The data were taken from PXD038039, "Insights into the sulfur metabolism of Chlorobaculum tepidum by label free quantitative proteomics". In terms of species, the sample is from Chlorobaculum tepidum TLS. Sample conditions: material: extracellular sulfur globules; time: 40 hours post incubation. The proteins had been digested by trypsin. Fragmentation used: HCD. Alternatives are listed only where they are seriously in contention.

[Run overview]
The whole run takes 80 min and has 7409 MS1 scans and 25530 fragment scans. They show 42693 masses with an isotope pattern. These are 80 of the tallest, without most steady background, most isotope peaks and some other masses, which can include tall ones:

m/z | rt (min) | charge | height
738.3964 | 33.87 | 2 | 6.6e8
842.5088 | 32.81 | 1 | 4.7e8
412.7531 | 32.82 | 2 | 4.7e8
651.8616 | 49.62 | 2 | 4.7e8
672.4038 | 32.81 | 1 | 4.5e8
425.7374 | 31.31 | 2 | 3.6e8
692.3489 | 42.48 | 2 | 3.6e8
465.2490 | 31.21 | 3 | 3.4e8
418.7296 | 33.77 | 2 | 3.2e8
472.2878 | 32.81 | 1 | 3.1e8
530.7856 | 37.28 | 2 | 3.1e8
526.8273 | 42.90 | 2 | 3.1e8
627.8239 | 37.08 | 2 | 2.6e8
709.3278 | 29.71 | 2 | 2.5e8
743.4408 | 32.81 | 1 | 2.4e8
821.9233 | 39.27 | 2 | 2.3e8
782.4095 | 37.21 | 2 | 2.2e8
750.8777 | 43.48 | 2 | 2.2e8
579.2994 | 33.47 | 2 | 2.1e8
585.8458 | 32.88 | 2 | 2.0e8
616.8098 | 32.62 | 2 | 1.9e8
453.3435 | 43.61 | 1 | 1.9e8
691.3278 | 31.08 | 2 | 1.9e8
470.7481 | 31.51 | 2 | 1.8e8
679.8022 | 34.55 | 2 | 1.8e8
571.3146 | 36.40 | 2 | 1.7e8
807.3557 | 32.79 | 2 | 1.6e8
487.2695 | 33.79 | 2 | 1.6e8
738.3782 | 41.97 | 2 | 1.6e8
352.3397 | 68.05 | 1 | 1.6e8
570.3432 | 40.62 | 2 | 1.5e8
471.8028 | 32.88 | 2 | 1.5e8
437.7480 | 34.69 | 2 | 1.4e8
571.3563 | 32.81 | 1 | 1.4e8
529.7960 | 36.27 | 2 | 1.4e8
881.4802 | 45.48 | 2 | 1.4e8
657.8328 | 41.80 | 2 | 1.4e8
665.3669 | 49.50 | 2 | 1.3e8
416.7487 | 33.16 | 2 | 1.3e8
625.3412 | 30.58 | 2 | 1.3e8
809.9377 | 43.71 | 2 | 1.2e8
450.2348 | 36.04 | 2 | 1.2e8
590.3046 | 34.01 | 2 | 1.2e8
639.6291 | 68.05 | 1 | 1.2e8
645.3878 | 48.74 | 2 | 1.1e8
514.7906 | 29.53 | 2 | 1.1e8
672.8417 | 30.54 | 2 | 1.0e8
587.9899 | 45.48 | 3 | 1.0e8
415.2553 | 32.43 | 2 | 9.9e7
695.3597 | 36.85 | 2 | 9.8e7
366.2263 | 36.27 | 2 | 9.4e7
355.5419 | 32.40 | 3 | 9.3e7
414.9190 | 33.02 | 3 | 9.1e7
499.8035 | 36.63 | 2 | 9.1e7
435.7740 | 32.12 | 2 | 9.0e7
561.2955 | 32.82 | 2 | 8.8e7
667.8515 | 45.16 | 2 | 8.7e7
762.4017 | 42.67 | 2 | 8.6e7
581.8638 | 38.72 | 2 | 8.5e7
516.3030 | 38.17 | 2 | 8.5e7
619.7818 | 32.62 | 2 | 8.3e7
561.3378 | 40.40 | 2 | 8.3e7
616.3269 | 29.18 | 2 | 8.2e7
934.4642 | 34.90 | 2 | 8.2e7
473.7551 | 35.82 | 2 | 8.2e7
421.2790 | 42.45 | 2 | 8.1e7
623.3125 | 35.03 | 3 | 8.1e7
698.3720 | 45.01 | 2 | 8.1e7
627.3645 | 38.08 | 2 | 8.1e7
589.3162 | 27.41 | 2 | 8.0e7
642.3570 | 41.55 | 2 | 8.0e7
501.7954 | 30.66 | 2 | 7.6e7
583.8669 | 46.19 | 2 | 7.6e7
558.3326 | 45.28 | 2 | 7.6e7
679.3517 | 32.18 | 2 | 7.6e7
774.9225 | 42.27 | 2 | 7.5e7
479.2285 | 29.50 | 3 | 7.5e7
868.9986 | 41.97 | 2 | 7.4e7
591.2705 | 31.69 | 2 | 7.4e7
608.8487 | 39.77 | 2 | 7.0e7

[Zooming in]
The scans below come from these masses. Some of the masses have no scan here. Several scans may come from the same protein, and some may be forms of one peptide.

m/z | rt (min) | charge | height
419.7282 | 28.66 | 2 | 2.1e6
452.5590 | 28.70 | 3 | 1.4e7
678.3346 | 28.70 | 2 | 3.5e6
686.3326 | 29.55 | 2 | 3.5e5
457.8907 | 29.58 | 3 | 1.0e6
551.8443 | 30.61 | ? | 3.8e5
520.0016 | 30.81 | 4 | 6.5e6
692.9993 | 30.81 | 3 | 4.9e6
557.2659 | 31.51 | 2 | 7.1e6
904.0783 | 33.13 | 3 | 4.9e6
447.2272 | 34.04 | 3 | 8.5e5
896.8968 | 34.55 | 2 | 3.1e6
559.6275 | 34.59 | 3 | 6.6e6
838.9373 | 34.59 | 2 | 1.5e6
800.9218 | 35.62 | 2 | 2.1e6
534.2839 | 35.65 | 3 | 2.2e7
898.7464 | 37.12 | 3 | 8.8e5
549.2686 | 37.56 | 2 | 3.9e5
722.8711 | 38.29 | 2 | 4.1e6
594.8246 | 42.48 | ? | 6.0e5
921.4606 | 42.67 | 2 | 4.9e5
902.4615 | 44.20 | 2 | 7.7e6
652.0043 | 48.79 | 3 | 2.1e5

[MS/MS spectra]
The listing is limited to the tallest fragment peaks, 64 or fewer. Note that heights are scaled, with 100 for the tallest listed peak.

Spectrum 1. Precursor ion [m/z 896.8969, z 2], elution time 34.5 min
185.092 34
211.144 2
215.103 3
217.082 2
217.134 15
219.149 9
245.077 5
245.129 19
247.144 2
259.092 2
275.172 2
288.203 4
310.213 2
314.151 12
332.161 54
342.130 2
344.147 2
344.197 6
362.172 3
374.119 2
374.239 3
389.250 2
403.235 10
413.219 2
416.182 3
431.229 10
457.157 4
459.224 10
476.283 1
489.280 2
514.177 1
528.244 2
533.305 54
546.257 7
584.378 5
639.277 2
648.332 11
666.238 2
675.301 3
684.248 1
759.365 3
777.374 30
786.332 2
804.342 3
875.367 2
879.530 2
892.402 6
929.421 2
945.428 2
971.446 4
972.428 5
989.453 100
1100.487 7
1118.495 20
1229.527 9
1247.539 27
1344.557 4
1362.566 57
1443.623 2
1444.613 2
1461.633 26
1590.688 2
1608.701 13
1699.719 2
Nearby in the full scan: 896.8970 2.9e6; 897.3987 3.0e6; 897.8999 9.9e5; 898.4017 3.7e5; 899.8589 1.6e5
Annotation:
y2 +IR 288.203
y3 +T 389.250
y4 +S 476.283
y5 +G 533.305
y6 +D 648.332
y7 +E 777.374
y8 +D 892.402
y9 +P 989.453
y10 +E 1118.495
y11 +E 1247.539
y12 +D 1362.566
y13 +V 1461.633
y14 +F 1608.701
b2 +SP 185.092
b3 +F 332.161
b4 +V 431.229
b5 +D 546.257
b6 +E 675.301
b7 +E 804.342
y7-H2O 759.365
y8-NH3 875.367
y9-H2O 971.446
y9-NH3 972.428
y10-H2O 1100.487
y11-H2O 1229.527
y12-H2O 1344.557
y13-H2O 1443.623
y13-NH3 1444.613
y14-H2O 1590.688
b3-H2O 314.151
b4-H2O 413.219
b5-H2O 528.244
b7-H2O 786.332
a4 403.235
internal-VD 215.103
internal-DE-CO 217.082
internal-PF-CO 217.134
internal-FV-CO 219.149
internal-DE 245.077
internal-PF 245.129
internal-FV 247.144
internal-EE 259.092
internal-EPD 342.130
internal-VDE 344.147
internal-PFV 344.197
internal-FVD 362.172
internal-DEE 374.119
internal-PDED 457.157
internal-PFVD 459.224
internal-PDEDG 514.177
Rank 1: SPFVDEEPDEDGSTIR [99%]
Source protein: Uncharacterized protein (CT1940, Q8KB51)

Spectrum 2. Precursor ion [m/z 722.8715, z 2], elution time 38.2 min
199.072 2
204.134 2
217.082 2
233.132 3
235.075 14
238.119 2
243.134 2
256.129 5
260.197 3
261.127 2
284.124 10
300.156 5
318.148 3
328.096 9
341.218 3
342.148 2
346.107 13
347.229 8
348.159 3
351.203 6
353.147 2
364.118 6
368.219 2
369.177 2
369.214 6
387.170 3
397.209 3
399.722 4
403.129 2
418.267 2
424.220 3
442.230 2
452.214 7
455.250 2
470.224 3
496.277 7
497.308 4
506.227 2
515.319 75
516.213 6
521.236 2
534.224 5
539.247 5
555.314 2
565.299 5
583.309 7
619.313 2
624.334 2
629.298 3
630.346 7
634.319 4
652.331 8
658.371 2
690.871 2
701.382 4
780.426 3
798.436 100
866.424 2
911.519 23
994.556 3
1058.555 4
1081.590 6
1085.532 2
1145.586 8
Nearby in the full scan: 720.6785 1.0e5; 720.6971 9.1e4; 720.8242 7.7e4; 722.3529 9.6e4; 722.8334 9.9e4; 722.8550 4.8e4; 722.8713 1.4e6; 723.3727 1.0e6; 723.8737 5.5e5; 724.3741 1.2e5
Annotation:
y2 +LK 260.197
y3 +S 347.229
y4 +A 418.267
y5 +P 515.319
y6 +D 630.346
y7 +A 701.382
y8 +P 798.436
y8++ 399.722
y9 +L 911.519
y10 +M(ox) 1058.555
y11 +S 1145.586
b3 +GLE 300.156
b5 +SM(ox) 534.224
y5-H2O 497.308
y8-H2O 780.426
y10-CH4SO 994.556
y11-CH4SO 1081.590
b4-H2O 369.177
b5-CH4SO 470.224
b5-H2O 516.213
b6-CH4SO 583.309
b6-H2O 629.298
b9-CH4SO 866.424
a5 506.227
precursor-CH4SO++ 690.871
internal-ES-H2O 199.072
internal-ES 217.082
internal-M(ox)L-CO 233.132
internal-SM(ox) 235.075
internal-PAS-H2O 238.119
internal-LE 243.134
internal-PAS 256.129
internal-M(ox)L 261.127
internal-PAD 284.124
internal-ESM(ox)-H2O 346.107
internal-SM(ox)L 348.159
internal-ESM(ox) 364.118
internal-PASL 369.214
internal-LPAD 397.209
internal-PADPA 452.214
internal-PADPAS 539.247
Rank 1: GLESM(ox)LPADPASLK [99%]
Source protein: Uncharacterized protein (CT1940, Q8KB51)

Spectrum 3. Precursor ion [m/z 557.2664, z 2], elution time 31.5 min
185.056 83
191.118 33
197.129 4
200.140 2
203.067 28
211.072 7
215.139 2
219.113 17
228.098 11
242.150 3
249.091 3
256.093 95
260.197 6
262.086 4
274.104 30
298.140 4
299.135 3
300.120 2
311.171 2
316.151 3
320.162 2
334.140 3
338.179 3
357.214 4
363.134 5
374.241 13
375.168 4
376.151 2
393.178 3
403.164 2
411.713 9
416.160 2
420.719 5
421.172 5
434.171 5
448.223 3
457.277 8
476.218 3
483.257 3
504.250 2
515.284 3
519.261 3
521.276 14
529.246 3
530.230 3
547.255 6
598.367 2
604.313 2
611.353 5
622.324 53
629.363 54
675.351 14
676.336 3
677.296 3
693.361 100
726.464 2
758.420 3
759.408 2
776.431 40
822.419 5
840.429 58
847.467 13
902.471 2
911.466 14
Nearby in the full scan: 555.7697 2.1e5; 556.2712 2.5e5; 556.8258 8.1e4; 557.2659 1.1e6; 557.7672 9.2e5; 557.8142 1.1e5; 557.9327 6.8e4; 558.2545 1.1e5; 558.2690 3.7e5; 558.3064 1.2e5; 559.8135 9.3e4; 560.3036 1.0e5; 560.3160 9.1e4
Annotation:
y2 +LK 260.197
y3 +N 374.241
y4 +M(ox) 521.276
y5 +T 622.324
y6 +A 693.361
y7 +F 840.429
y7++ 420.719
y8 +A 911.466
b2 +DS 203.067
b3 +A 274.104
b4 +F 421.172
y3-NH3 357.214
y4-CH4SO 457.277
y4-NH3 504.250
y5-H2O 604.313
y6-CH4SO 629.363
y6-H2O 675.351
y6-NH3 676.336
y6-H2O++ 338.179
y7-CH4SO 776.431
y7-H2O 822.419
y7-H2O++ 411.713
y8-CH4SO 847.467
b2-H2O 185.056
b3-H2O 256.093
b4-H2O 403.164
a4 393.178
internal-AF-CO 191.118
internal-AF 219.113
internal-TM(ox) 249.091
internal-M(ox)N 262.086
internal-FAT 320.162
internal-TM(ox)N 363.134
internal-M(ox)NL 375.168
internal-ATM(ox)N 434.171
internal-TM(ox)NL 476.218
Rank 1: DSAFATM(ox)NLK [99%]
Source protein: Uncharacterized protein (CT1940, Q8KB51)

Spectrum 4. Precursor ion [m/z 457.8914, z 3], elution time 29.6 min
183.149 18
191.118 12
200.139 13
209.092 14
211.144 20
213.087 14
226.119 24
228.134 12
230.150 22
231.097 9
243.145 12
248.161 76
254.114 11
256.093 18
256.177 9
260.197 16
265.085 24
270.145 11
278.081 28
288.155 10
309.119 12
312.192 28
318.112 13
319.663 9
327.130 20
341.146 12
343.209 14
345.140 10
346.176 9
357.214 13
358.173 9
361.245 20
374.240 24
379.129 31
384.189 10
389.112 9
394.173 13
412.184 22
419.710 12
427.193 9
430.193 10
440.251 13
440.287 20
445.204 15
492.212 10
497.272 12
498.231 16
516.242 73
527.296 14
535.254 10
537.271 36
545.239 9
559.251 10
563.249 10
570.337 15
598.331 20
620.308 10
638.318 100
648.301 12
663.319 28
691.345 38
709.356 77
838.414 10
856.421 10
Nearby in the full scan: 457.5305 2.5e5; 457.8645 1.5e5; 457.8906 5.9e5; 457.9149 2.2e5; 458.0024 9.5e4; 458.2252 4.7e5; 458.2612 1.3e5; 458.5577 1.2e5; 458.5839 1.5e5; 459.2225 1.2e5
Annotation:
y2 +LK 260.197
y3 +N 374.240
y4 +M(diox) 537.271
y5 +T 638.318
y5++ 319.663
y6 +A 709.356
y7 +F 856.421
b2 +NK 243.145
b3 +D 358.173
b4 +S 445.204
b5 +A 516.242
y3-NH3 357.214
y5-H2O 620.308
y6-H2O 691.345
y6-H2O++ 346.176
y7-H2O 838.414
y7-H2O++ 419.710
b2-NH3 226.119
b3-NH3 341.146
b4-H2O 427.193
b5-H2O 498.231
internal-NL-CO 200.139
internal-NL 228.134
internal-TM(diox) 265.085
internal-M(diox)N 278.081
internal-TM(diox)N 379.129
internal-TM(diox)NL 492.212
Rank 1: NKDSAFATM(diox)NLK [90%]
Source protein: Uncharacterized protein (CT1940, Q8KB51)

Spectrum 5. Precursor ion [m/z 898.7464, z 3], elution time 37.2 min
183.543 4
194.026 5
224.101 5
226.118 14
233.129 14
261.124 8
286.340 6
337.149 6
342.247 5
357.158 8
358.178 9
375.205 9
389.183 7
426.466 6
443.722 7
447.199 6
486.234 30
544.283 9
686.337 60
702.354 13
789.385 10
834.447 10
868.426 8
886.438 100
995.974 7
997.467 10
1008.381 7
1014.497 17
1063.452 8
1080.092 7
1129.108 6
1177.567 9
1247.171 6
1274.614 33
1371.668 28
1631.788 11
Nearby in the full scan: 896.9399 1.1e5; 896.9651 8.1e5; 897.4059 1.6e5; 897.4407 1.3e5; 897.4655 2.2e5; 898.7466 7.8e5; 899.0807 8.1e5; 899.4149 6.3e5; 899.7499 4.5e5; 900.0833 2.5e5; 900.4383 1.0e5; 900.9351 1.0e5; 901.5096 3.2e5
Annotation:
y6 544.283
y8 +GT 702.354
y9 +S 789.385
y10 +P 886.438
y10++ 443.722
y11 +Q 1014.497
y12 +Y 1177.567
y13 +P 1274.614
y14 +P 1371.668
y14++ 686.337
y16 +PY 1631.788
b10 1063.452
y10-H2O 868.426
y11-NH3 997.467
internal-QP 226.118
internal-PY-CO 233.129
internal-PY 261.124
internal-PQM 357.158
internal-PYP 358.178
internal-PYQ 389.183
internal-PPYQ 486.234
Rank 1: ASAGYEQPQMPYPPYQPSGTGGASPR [90%]
Source protein: Uncharacterized protein (CT1940, Q8KB51)

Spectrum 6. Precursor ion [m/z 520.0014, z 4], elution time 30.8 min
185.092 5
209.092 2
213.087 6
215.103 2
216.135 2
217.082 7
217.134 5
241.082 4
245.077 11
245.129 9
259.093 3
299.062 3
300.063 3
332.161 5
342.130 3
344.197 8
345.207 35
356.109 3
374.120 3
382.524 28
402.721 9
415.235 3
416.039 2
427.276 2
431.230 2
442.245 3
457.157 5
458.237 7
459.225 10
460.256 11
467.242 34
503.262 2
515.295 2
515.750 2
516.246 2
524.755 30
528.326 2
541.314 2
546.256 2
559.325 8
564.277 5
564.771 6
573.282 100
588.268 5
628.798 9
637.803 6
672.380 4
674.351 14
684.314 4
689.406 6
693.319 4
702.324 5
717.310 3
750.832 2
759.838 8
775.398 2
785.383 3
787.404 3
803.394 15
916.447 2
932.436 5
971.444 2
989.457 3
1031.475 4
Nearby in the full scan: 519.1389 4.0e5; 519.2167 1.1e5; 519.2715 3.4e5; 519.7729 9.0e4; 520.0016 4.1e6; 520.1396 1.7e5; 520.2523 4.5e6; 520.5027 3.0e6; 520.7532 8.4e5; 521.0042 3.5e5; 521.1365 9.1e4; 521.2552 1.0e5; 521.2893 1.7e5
Annotation:
y6 689.406
y6++ 345.207
y7++ +D 402.721
y8++ +E 467.242
y9++ +D 524.755
y10++ +P 573.282
y10+++ 382.524
y11++ +E 637.803
y12++ +E 702.324
y13++ +D 759.838
b2 +KS 216.135
b4 +PF 460.256
b5 +V 559.325
b6 +D 674.351
b7 +E 803.394
b8 +E 932.436
y3-NH3 427.276
y4-NH3 528.326
y6-NH3 672.380
y7-NH3 787.404
y8-NH3 916.447
y8-H2O++ 458.237
y9-NH3 1031.475
y9-NH3++ 516.246
y10-H2O++ 564.277
y10-NH3++ 564.771
y11-H2O++ 628.798
y12-H2O++ 693.319
y13-H2O++ 750.832
b4-H2O 442.245
b5-H2O 541.314
b7-H2O 785.383
a7 775.398
precursor-NH3++++ 515.750
internal-SP 185.092
internal-PD 213.087
internal-VD 215.103
internal-DE-CO 217.082
internal-PF-CO 217.134
internal-EE-H2O 241.082
internal-DE 245.077
internal-PF 245.129
internal-EE 259.093
internal-SPF 332.161
internal-EPD 342.130
internal-PFV 344.197
internal-DEE-H2O 356.109
internal-DEE 374.120
internal-SPFV 431.230
internal-PDED 457.157
internal-PFVD 459.225
internal-PFVDE 588.268
internal-PFVDEE 717.310
Rank 1: KSPFVDEEPDEDGSTIRR [99%]
Source protein: Uncharacterized protein (CT1940, Q8KB51)

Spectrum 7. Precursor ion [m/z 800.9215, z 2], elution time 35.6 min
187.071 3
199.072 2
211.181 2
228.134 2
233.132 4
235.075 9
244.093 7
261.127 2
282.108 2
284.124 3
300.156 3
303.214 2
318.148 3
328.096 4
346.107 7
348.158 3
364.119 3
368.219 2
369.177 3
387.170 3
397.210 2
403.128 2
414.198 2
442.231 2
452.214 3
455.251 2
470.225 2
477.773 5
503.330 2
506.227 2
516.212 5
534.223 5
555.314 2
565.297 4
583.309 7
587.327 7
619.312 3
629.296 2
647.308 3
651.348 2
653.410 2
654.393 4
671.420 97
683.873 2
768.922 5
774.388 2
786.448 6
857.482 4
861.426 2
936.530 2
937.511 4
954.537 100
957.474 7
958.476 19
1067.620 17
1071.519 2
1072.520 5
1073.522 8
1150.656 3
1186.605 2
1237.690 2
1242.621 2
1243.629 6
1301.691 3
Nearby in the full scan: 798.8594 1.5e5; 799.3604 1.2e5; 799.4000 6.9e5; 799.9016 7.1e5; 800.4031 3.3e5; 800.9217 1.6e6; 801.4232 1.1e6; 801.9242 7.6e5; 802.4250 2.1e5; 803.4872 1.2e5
Relative to scan 2, this peptide measures about 156.10 Da heavier. Shared peaks include scan 2's b3 and b5. Shifted by that mass: that scan's y3 to 503.330 (y4 here), y5 to 671.420 (y6 here), y6 to 786.448 (y7 here), y7 to 857.482 (y8 here), y8 to 954.537 (y9 here).
Annotation:
y2 +KR 303.214
y4 +SL 503.330
y6 +PA 671.420
y7 +D 786.448
y8 +A 857.482
y9 +P 954.537
y9++ 477.773
y10 +L 1067.620
y12 +SM(ox) 1301.691
y12++ 651.348
b3 +GLE 300.156
b5 +SM(ox) 534.223
b6 +L 647.308
y6-H2O 653.410
y6-NH3 654.393
y9-H2O 936.530
y9-NH3 937.511
y11-CH4SO 1150.656
y12-CH4SO 1237.690
b4-H2O 369.177
b5-CH4SO 470.225
b5-H2O 516.212
b6-CH4SO 583.309
b6-H2O 629.296
a5 506.227
a6 619.312
precursor-CH4SO++ 768.922
internal-M(ox)L-CO 233.132
internal-SM(ox) 235.075
internal-M(ox)L 261.127
internal-PAD 284.124
internal-ESM(ox)-H2O 346.107
internal-SM(ox)L 348.158
internal-ESM(ox) 364.119
internal-LPAD 397.210
internal-PADPA 452.214
Rank 1: GLESM(ox)LPADPASLKR [99%]
Source protein: Uncharacterized protein (CT1940, Q8KB51)
Probable second peptide in the scan: DAGLGLNPSADGQNIR [z=2] - b2 187.071, b3 244.093, b5 414.198, y5 587.327, y9 957.474, y10 1071.519

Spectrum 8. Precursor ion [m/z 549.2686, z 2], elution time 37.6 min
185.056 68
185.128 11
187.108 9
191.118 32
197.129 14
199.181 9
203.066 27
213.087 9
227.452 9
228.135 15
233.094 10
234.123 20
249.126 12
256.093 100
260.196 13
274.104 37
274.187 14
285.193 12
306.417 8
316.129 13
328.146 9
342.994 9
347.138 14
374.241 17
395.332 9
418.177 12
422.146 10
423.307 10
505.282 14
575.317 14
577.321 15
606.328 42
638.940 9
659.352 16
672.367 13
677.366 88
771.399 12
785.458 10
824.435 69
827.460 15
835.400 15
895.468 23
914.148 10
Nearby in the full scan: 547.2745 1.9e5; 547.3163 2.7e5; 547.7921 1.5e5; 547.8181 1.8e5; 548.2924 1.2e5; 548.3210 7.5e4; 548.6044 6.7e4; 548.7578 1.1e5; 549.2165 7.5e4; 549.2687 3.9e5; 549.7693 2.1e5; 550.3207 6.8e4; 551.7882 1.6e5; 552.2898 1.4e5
Relative to scan 3, the neutral mass is about 16.00 Da lighter. The peaks in common include scan 3's b2, b3, y2 and y3. Moved by the same mass: that scan's y4 to 505.282, y5 to 606.328, y6 to 677.366, y7 to 824.435, y8 to 895.468.
Annotation:
y2 +LK 260.196
y3 +N 374.241
y4 +M 505.282
y5 +T 606.328
y6 +A 677.366
y7 +F 824.435
y8 +A 895.468
b2 +DS 203.066
b3 +A 274.104
y6-H2O 659.352
b2-H2O 185.056
b3-H2O 256.093
internal-NL 228.135
internal-TM 233.094
internal-TMN 347.138
internal-ATMN 418.177
Rank 1: DSAFATMNLK [99%]
Source protein: Uncharacterized protein (CT1940, Q8KB51)

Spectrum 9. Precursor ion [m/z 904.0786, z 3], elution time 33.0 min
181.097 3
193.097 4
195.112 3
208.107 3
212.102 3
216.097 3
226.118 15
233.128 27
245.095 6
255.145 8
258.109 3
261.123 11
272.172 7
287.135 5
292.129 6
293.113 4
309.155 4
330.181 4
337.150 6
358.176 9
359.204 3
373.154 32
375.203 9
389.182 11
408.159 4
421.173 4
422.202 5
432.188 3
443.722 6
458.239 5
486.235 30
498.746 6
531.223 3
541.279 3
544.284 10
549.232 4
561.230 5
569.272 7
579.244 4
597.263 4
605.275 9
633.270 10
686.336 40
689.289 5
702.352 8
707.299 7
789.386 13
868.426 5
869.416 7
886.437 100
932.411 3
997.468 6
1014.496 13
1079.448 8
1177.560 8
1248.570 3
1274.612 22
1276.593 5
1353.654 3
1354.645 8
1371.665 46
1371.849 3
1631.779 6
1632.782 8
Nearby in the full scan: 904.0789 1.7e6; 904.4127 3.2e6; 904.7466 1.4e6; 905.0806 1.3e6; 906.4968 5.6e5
Against scan 5, this peptide measures about 16.00 Da heavier. Recurring here: that scan's y10, y10++, y11, y12, y13, y14, y14++ and y16. Shifted by that mass: that scan's b10 to 1079.448.
Annotation:
y2 +PR 272.172
y3 +S 359.204
y6 +GGA 544.284
y8 +GT 702.352
y9 +S 789.386
y10 +P 886.437
y10++ 443.722
y11 +Q 1014.496
y12 +Y 1177.560
y13 +P 1274.612
y14 +P 1371.665
y14++ 686.336
y16 +PY 1631.779
b4 287.135
b6 +YE 579.244
b7 +Q 707.299
b9 +PQ 932.411
b10 +M(ox) 1079.448
y2-NH3 255.145
y10-H2O 868.426
y10-NH3 869.416
y11-NH3 997.468
y11-H2O++ 498.746
y14-H2O 1353.654
y14-NH3 1354.645
b3-H2O 212.102
b5-H2O 432.188
b6-H2O 561.230
b7-H2O 689.289
internal-PP 195.112
internal-SAG 216.097
internal-QP 226.118
internal-PY-CO 233.128
internal-M(ox)P 245.095
internal-EQ 258.109
internal-PY 261.123
internal-YQ 292.129
internal-YE 293.113
internal-PYP 358.176
internal-PQM(ox) 373.154
internal-PYQ 389.182
internal-M(ox)PY 408.159
internal-YEQ 421.173
internal-PPYQ 486.235
internal-PQM(ox)PY 633.270
y16 13C 1632.782
Rank 1: ASAGYEQPQM(ox)PYPPYQPSGTGGASPR [99%]
Source protein: Uncharacterized protein (CT1940, Q8KB51)

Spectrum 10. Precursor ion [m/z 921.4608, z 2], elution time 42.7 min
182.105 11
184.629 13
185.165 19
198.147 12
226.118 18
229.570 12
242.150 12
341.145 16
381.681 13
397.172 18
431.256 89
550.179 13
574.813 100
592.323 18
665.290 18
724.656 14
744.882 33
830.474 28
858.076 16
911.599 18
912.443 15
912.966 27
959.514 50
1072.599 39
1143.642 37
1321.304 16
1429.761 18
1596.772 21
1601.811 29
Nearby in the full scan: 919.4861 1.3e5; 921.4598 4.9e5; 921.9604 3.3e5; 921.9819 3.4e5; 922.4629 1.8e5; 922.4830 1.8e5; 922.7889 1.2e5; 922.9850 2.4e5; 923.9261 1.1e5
Annotation:
y5 592.323
y10++ 574.813
y13++ +PQD 744.882
b14 1596.772
y8-NH3 959.514
precursor-H2O++ 912.443
internal-PQD 341.145
Rank 1: (pyro)-QEIPQDTADRIFQAAR [90%]
Source protein: Uncharacterized protein (CT1940, Q8KB51)

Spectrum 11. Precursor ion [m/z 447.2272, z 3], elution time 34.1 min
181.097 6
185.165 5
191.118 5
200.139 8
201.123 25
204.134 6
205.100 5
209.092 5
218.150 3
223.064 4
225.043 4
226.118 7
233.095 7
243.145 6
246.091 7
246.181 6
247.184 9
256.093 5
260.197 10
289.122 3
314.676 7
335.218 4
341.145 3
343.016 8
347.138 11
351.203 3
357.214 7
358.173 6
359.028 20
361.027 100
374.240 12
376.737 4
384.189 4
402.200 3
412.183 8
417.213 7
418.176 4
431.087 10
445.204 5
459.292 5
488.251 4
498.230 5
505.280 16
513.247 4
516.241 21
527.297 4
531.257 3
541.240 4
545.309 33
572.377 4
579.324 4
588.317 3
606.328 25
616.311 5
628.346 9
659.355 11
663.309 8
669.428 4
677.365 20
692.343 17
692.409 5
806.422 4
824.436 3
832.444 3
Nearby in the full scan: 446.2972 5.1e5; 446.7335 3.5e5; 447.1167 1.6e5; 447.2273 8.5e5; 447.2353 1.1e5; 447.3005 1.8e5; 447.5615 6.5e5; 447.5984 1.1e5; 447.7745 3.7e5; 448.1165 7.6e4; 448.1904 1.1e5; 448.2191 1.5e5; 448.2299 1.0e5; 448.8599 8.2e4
Against scan 4, this peptide measures about 31.99 Da lighter. Recurring here: scan 4's b2, b3, b4, b5, y2 and y3. Moved by the same mass: that scan's y4 to 505.280, y5 to 606.328, y6 to 677.365, y7 to 824.436.
Annotation:
y2 +LK 260.197
y3 +N 374.240
y4 +M 505.280
y5 +T 606.328
y6 +A 677.365
y7 +F 824.436
b2 +NK 243.145
b3 +D 358.173
b4 +S 445.204
b5 +A 516.241
b6 +F 663.309
y3-NH3 357.214
y4-NH3 488.251
y5-H2O 588.317
y6-H2O 659.355
y7-H2O 806.422
b2-NH3 226.118
b3-NH3 341.145
b5-H2O 498.230
internal-TMN 347.138
internal-KDSA 402.200
internal-ATMN 418.176
Rank 1: NKDSAFATMNLK [99%]
Source protein: Uncharacterized protein (CT1940, Q8KB51)

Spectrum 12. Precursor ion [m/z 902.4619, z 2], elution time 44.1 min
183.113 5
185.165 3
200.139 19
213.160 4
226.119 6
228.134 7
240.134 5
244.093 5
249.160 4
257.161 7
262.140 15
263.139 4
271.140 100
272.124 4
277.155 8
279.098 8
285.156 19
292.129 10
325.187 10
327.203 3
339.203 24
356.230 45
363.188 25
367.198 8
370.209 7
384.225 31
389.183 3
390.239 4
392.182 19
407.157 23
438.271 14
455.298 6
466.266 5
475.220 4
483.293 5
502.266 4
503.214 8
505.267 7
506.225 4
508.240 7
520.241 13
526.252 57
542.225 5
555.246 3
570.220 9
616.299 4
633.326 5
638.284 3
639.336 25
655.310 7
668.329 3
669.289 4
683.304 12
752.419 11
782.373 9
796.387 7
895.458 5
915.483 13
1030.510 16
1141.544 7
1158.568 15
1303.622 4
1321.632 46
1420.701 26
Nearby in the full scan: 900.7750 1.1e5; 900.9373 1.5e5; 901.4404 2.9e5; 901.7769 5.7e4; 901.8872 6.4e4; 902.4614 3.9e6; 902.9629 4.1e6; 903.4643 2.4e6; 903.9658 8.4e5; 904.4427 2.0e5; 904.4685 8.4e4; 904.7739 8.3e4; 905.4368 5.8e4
Annotation:
y2 +DK 262.140
y3 +T 363.188
y4 +Y 526.252
y5 +I 639.336
y6 +L 752.419
y7 +Y 915.483
y8 +D 1030.510
y9 +Q 1158.568
y10 +Y 1321.632
y11 +V 1420.701
b3 +VGN 271.140
b4 +I 384.225
b5 +V 483.293
y4-H2O 508.240
y9-NH3 1141.544
y10-H2O 1303.622
b4-NH3 367.198
b5-NH3 466.266
a4 356.230
a5 455.298
internal-IV-CO 185.165
internal-NI-CO 200.139
internal-IV 213.160
internal-NI 228.134
internal-QD 244.093
internal-YL-CO 249.160
internal-VY 263.139
internal-YL 277.155
internal-DY 279.098
internal-GNI 285.156
internal-YQ 292.129
internal-NIV 327.203
internal-YLI 390.239
internal-DYL 392.182
internal-YQD 407.157
internal-DYLI 505.267
internal-VYQD 506.225
internal-QDYL 520.241
internal-YQDY 570.220
Rank 1: VGNIVYQDYLIYTDK [99%]
Source protein: Uncharacterized protein (CT1940, Q8KB51)

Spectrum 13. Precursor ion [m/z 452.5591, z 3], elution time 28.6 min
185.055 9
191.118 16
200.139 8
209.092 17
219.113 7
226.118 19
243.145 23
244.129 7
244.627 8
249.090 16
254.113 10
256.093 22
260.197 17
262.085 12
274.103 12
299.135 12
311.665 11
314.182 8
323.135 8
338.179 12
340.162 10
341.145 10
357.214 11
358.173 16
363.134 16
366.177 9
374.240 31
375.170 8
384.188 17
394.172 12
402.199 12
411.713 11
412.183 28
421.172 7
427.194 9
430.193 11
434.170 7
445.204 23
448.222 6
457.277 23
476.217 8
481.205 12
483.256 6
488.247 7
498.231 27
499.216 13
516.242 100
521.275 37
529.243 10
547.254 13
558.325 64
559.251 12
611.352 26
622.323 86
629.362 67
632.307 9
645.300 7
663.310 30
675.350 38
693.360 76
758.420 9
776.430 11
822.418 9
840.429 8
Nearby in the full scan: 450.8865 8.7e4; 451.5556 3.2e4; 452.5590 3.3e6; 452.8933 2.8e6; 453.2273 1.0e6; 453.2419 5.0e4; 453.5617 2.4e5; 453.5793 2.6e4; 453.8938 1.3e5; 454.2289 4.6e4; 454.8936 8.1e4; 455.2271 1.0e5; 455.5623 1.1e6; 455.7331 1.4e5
Relative to scan 11, this peptide measures about 16.00 Da heavier. Shared peaks include scan 11's b2, b3, b4, b5, b6, y2 and y3. Moved by the same mass: that scan's y4 to 521.275, y5 to 622.323, y6 to 693.360, y7 to 840.429.
Annotation:
y2 +LK 260.197
y3 +N 374.240
y4 +M(ox) 521.275
y5 +T 622.323
y5++ 311.665
y6 +A 693.360
y7 +F 840.429
b2 +NK 243.145
b3 +D 358.173
b4 +S 445.204
b5 +A 516.242
b6 +F 663.310
y3-NH3 357.214
y4-CH4SO 457.277
y5-CH4SO 558.325
y6-CH4SO 629.362
y6-H2O 675.350
y6-H2O++ 338.179
y7-CH4SO 776.430
y7-H2O 822.418
y7-H2O++ 411.713
b2-NH3 226.118
b3-H2O 340.162
b3-NH3 341.145
b4-H2O 427.194
b5-H2O 498.231
b5-NH3 499.216
b6-H2O 645.300
a5 488.247
internal-AF-CO 191.118
internal-AF 219.113
internal-KD 244.129
internal-TM(ox) 249.090
internal-DSA-H2O 256.093
internal-M(ox)N 262.085
internal-DSA 274.103
internal-TM(ox)N 363.134
internal-M(ox)NL 375.170
internal-KDSA 402.199
internal-DSAF 421.172
internal-ATM(ox)N 434.170
internal-TM(ox)NL 476.217
Rank 1: NKDSAFATM(ox)NLK [99%]
Source protein: Uncharacterized protein (CT1940, Q8KB51)

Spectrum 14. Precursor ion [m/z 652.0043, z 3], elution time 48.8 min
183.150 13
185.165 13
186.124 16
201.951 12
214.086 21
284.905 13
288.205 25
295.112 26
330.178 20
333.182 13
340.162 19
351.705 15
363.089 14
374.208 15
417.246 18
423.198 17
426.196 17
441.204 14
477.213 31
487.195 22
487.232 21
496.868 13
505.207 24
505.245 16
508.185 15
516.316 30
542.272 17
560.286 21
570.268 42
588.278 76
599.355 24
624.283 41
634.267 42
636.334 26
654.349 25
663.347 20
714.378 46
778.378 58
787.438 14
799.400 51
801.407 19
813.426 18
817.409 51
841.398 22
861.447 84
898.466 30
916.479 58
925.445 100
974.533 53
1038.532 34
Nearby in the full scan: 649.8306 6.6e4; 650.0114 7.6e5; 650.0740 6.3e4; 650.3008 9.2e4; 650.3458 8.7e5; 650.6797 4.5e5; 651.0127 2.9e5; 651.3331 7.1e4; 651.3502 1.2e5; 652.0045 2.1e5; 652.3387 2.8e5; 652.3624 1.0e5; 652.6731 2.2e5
Annotation:
y2 +IR 288.205
y3 +E 417.246
y4 +V 516.316
y5 +M(ox) 663.347
y6 +D 778.378
y7 +F 925.445
y8 +I 1038.532
b6 654.349
b7 +Y 817.409
b8 +V 916.479
y5-CH4SO 599.355
y6-CH4SO 714.378
y7-CH4SO 861.447
y8-CH4SO 974.533
b4-H2O 426.196
b6-H2O 636.334
b7-H2O 799.400
b8-H2O 898.466
internal-PIY 374.208
Rank 1: EGKEPIYVIFDM(ox)VEIR [99%]
Source protein: Uncharacterized protein (CT1940, Q8KB51)

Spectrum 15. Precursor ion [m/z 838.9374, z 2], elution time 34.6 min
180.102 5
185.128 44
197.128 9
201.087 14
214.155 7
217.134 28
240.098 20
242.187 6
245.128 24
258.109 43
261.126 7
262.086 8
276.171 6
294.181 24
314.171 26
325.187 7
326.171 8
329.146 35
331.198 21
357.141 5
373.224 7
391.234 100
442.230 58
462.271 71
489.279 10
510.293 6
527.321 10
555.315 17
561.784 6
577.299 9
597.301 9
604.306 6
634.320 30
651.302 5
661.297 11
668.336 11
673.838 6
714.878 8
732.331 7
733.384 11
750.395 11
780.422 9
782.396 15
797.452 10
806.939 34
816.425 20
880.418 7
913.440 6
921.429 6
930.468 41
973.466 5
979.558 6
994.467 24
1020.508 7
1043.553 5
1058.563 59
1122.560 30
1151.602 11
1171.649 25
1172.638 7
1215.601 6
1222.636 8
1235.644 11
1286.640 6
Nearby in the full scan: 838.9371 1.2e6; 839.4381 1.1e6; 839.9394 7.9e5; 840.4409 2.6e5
Annotation:
y2 +FK 294.181
y3 +P 391.234
y4 +A 462.271
y5 +D 577.299
y6 +G 634.320
y7 +V 733.384
y8 +M(ox) 880.418
y9 +N 994.467
y10 +K 1122.560
y10++ 561.784
y11 +I 1235.644
y14++ +AEQ 782.396
b2 +IA 185.128
b3 +E 314.171
b4 +Q 442.230
b5 +I 555.315
b7 +KN 797.452
b9 +M(ox)V 1043.553
b11 +GD 1215.601
b12 +A 1286.640
y2-H2O 276.171
y3-H2O 373.224
y8-CH4SO 816.425
y9-CH4SO 930.468
y10-CH4SO 1058.563
y11-CH4SO 1171.649
y12-NH3++ 673.838
y14-CH4SO++ 750.395
b7-NH3 780.422
b9-CH4SO 979.558
b11-CH4SO 1151.602
b12-CH4SO 1222.636
a5 527.321
precursor-CH4SO++ 806.939
internal-AE 201.087
internal-PF-CO 217.134
internal-EQ-H2O 240.098
internal-IK 242.187
internal-PF 245.128
internal-EQ 258.109
internal-NM(ox) 262.086
internal-AEQ 329.146
Rank 1: IAEQIKNM(ox)VGDAPFK [99%]
Source protein: Uncharacterized protein (CT1940, Q8KB51)

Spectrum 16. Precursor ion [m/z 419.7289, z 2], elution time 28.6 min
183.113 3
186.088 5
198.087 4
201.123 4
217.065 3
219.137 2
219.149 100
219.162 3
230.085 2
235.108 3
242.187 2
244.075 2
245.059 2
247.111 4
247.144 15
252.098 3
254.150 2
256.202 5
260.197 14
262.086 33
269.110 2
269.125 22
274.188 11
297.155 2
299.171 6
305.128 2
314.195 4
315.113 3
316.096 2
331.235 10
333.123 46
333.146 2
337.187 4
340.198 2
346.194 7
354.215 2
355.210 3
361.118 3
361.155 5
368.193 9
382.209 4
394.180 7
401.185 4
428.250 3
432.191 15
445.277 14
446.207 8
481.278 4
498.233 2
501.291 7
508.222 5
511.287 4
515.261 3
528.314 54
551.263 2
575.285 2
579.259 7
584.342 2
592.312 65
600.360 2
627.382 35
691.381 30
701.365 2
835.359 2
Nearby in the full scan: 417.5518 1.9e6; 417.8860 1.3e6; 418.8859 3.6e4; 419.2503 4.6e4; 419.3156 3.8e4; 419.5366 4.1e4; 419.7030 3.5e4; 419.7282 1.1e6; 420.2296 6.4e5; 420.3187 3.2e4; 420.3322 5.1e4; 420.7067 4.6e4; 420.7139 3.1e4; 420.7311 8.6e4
Annotation:
y2 +IK 260.197
y3 +A 331.235
y4 +N 445.277
y5 +M(ox) 592.312
y6 +V 691.381
y6++ 346.194
b2 +FV 247.144
b3 +M(ox) 394.180
b4 +N 508.222
b5 +A 579.259
y2-H2O 242.187
y4-NH3 428.250
y5-CH4SO 528.314
y5-NH3 575.285
y6-CH4SO 627.382
y6-CH4SO++ 314.195
b5-CH4SO 515.261
a2 219.149
a5 551.263
internal-NA 186.088
internal-VM(ox) 247.111
internal-M(ox)N 262.086
internal-NAI 299.171
internal-M(ox)NA 333.123
internal-VM(ox)N 361.155
internal-VM(ox)NA 432.191
internal-M(ox)NAI 446.207
Rank 1: FVM(ox)NAIK [99%]
Source protein: Uncharacterized protein (CT1940, Q8KB51)

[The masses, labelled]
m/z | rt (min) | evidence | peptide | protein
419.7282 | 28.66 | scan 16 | FVM(ox)NAIK | Uncharacterized protein (Q8KB51)
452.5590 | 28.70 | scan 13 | NKDSAFATM(ox)NLK | Uncharacterized protein (Q8KB51)
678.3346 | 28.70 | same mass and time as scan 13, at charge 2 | NKDSAFATM(ox)NLK | Uncharacterized protein (Q8KB51)
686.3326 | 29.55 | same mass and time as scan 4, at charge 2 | NKDSAFATM(diox)NLK | Uncharacterized protein (Q8KB51)
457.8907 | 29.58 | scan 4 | NKDSAFATM(diox)NLK | Uncharacterized protein (Q8KB51)
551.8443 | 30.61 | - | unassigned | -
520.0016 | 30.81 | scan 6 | KSPFVDEEPDEDGSTIRR | Uncharacterized protein (Q8KB51)
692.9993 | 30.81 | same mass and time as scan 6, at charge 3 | KSPFVDEEPDEDGSTIRR | Uncharacterized protein (Q8KB51)
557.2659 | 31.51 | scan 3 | DSAFATM(ox)NLK | Uncharacterized protein (Q8KB51)
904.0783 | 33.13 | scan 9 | ASAGYEQPQM(ox)PYPPYQPSGTGGASPR | Uncharacterized protein (Q8KB51)
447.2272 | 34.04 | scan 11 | NKDSAFATMNLK | Uncharacterized protein (Q8KB51)
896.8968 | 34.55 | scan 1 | SPFVDEEPDEDGSTIR | Uncharacterized protein (Q8KB51)
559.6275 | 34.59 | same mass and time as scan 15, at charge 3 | IAEQIKNM(ox)VGDAPFK | Uncharacterized protein (Q8KB51)
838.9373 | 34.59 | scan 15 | IAEQIKNM(ox)VGDAPFK | Uncharacterized protein (Q8KB51)
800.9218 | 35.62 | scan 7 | GLESM(ox)LPADPASLKR | Uncharacterized protein (Q8KB51)
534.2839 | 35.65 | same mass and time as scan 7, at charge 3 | GLESM(ox)LPADPASLKR | Uncharacterized protein (Q8KB51)
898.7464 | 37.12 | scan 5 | ASAGYEQPQMPYPPYQPSGTGGASPR | Uncharacterized protein (Q8KB51)
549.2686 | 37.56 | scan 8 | DSAFATMNLK | Uncharacterized protein (Q8KB51)
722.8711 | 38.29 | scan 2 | GLESM(ox)LPADPASLK | Uncharacterized protein (Q8KB51)
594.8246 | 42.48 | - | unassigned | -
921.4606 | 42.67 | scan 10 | (pyro)-QEIPQDTADRIFQAAR | Uncharacterized protein (Q8KB51)
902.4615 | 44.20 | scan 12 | VGNIVYQDYLIYTDK | Uncharacterized protein (Q8KB51)
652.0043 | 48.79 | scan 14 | EGKEPIYVIFDM(ox)VEIR | Uncharacterized protein (Q8KB51)

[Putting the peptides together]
- Scans 1, 2, 3, 4, 5, 6, 7, 8, 9, 10, 11, 12, 13, 14, 15 and 16: 12 peptides of Uncharacterized protein (CT1940, Q8KB51). These scans cover residues 48-62, 90-101, 105-120, 146-161, 197-222, 232-261, 300-306 and 355-372 of its 680 residues.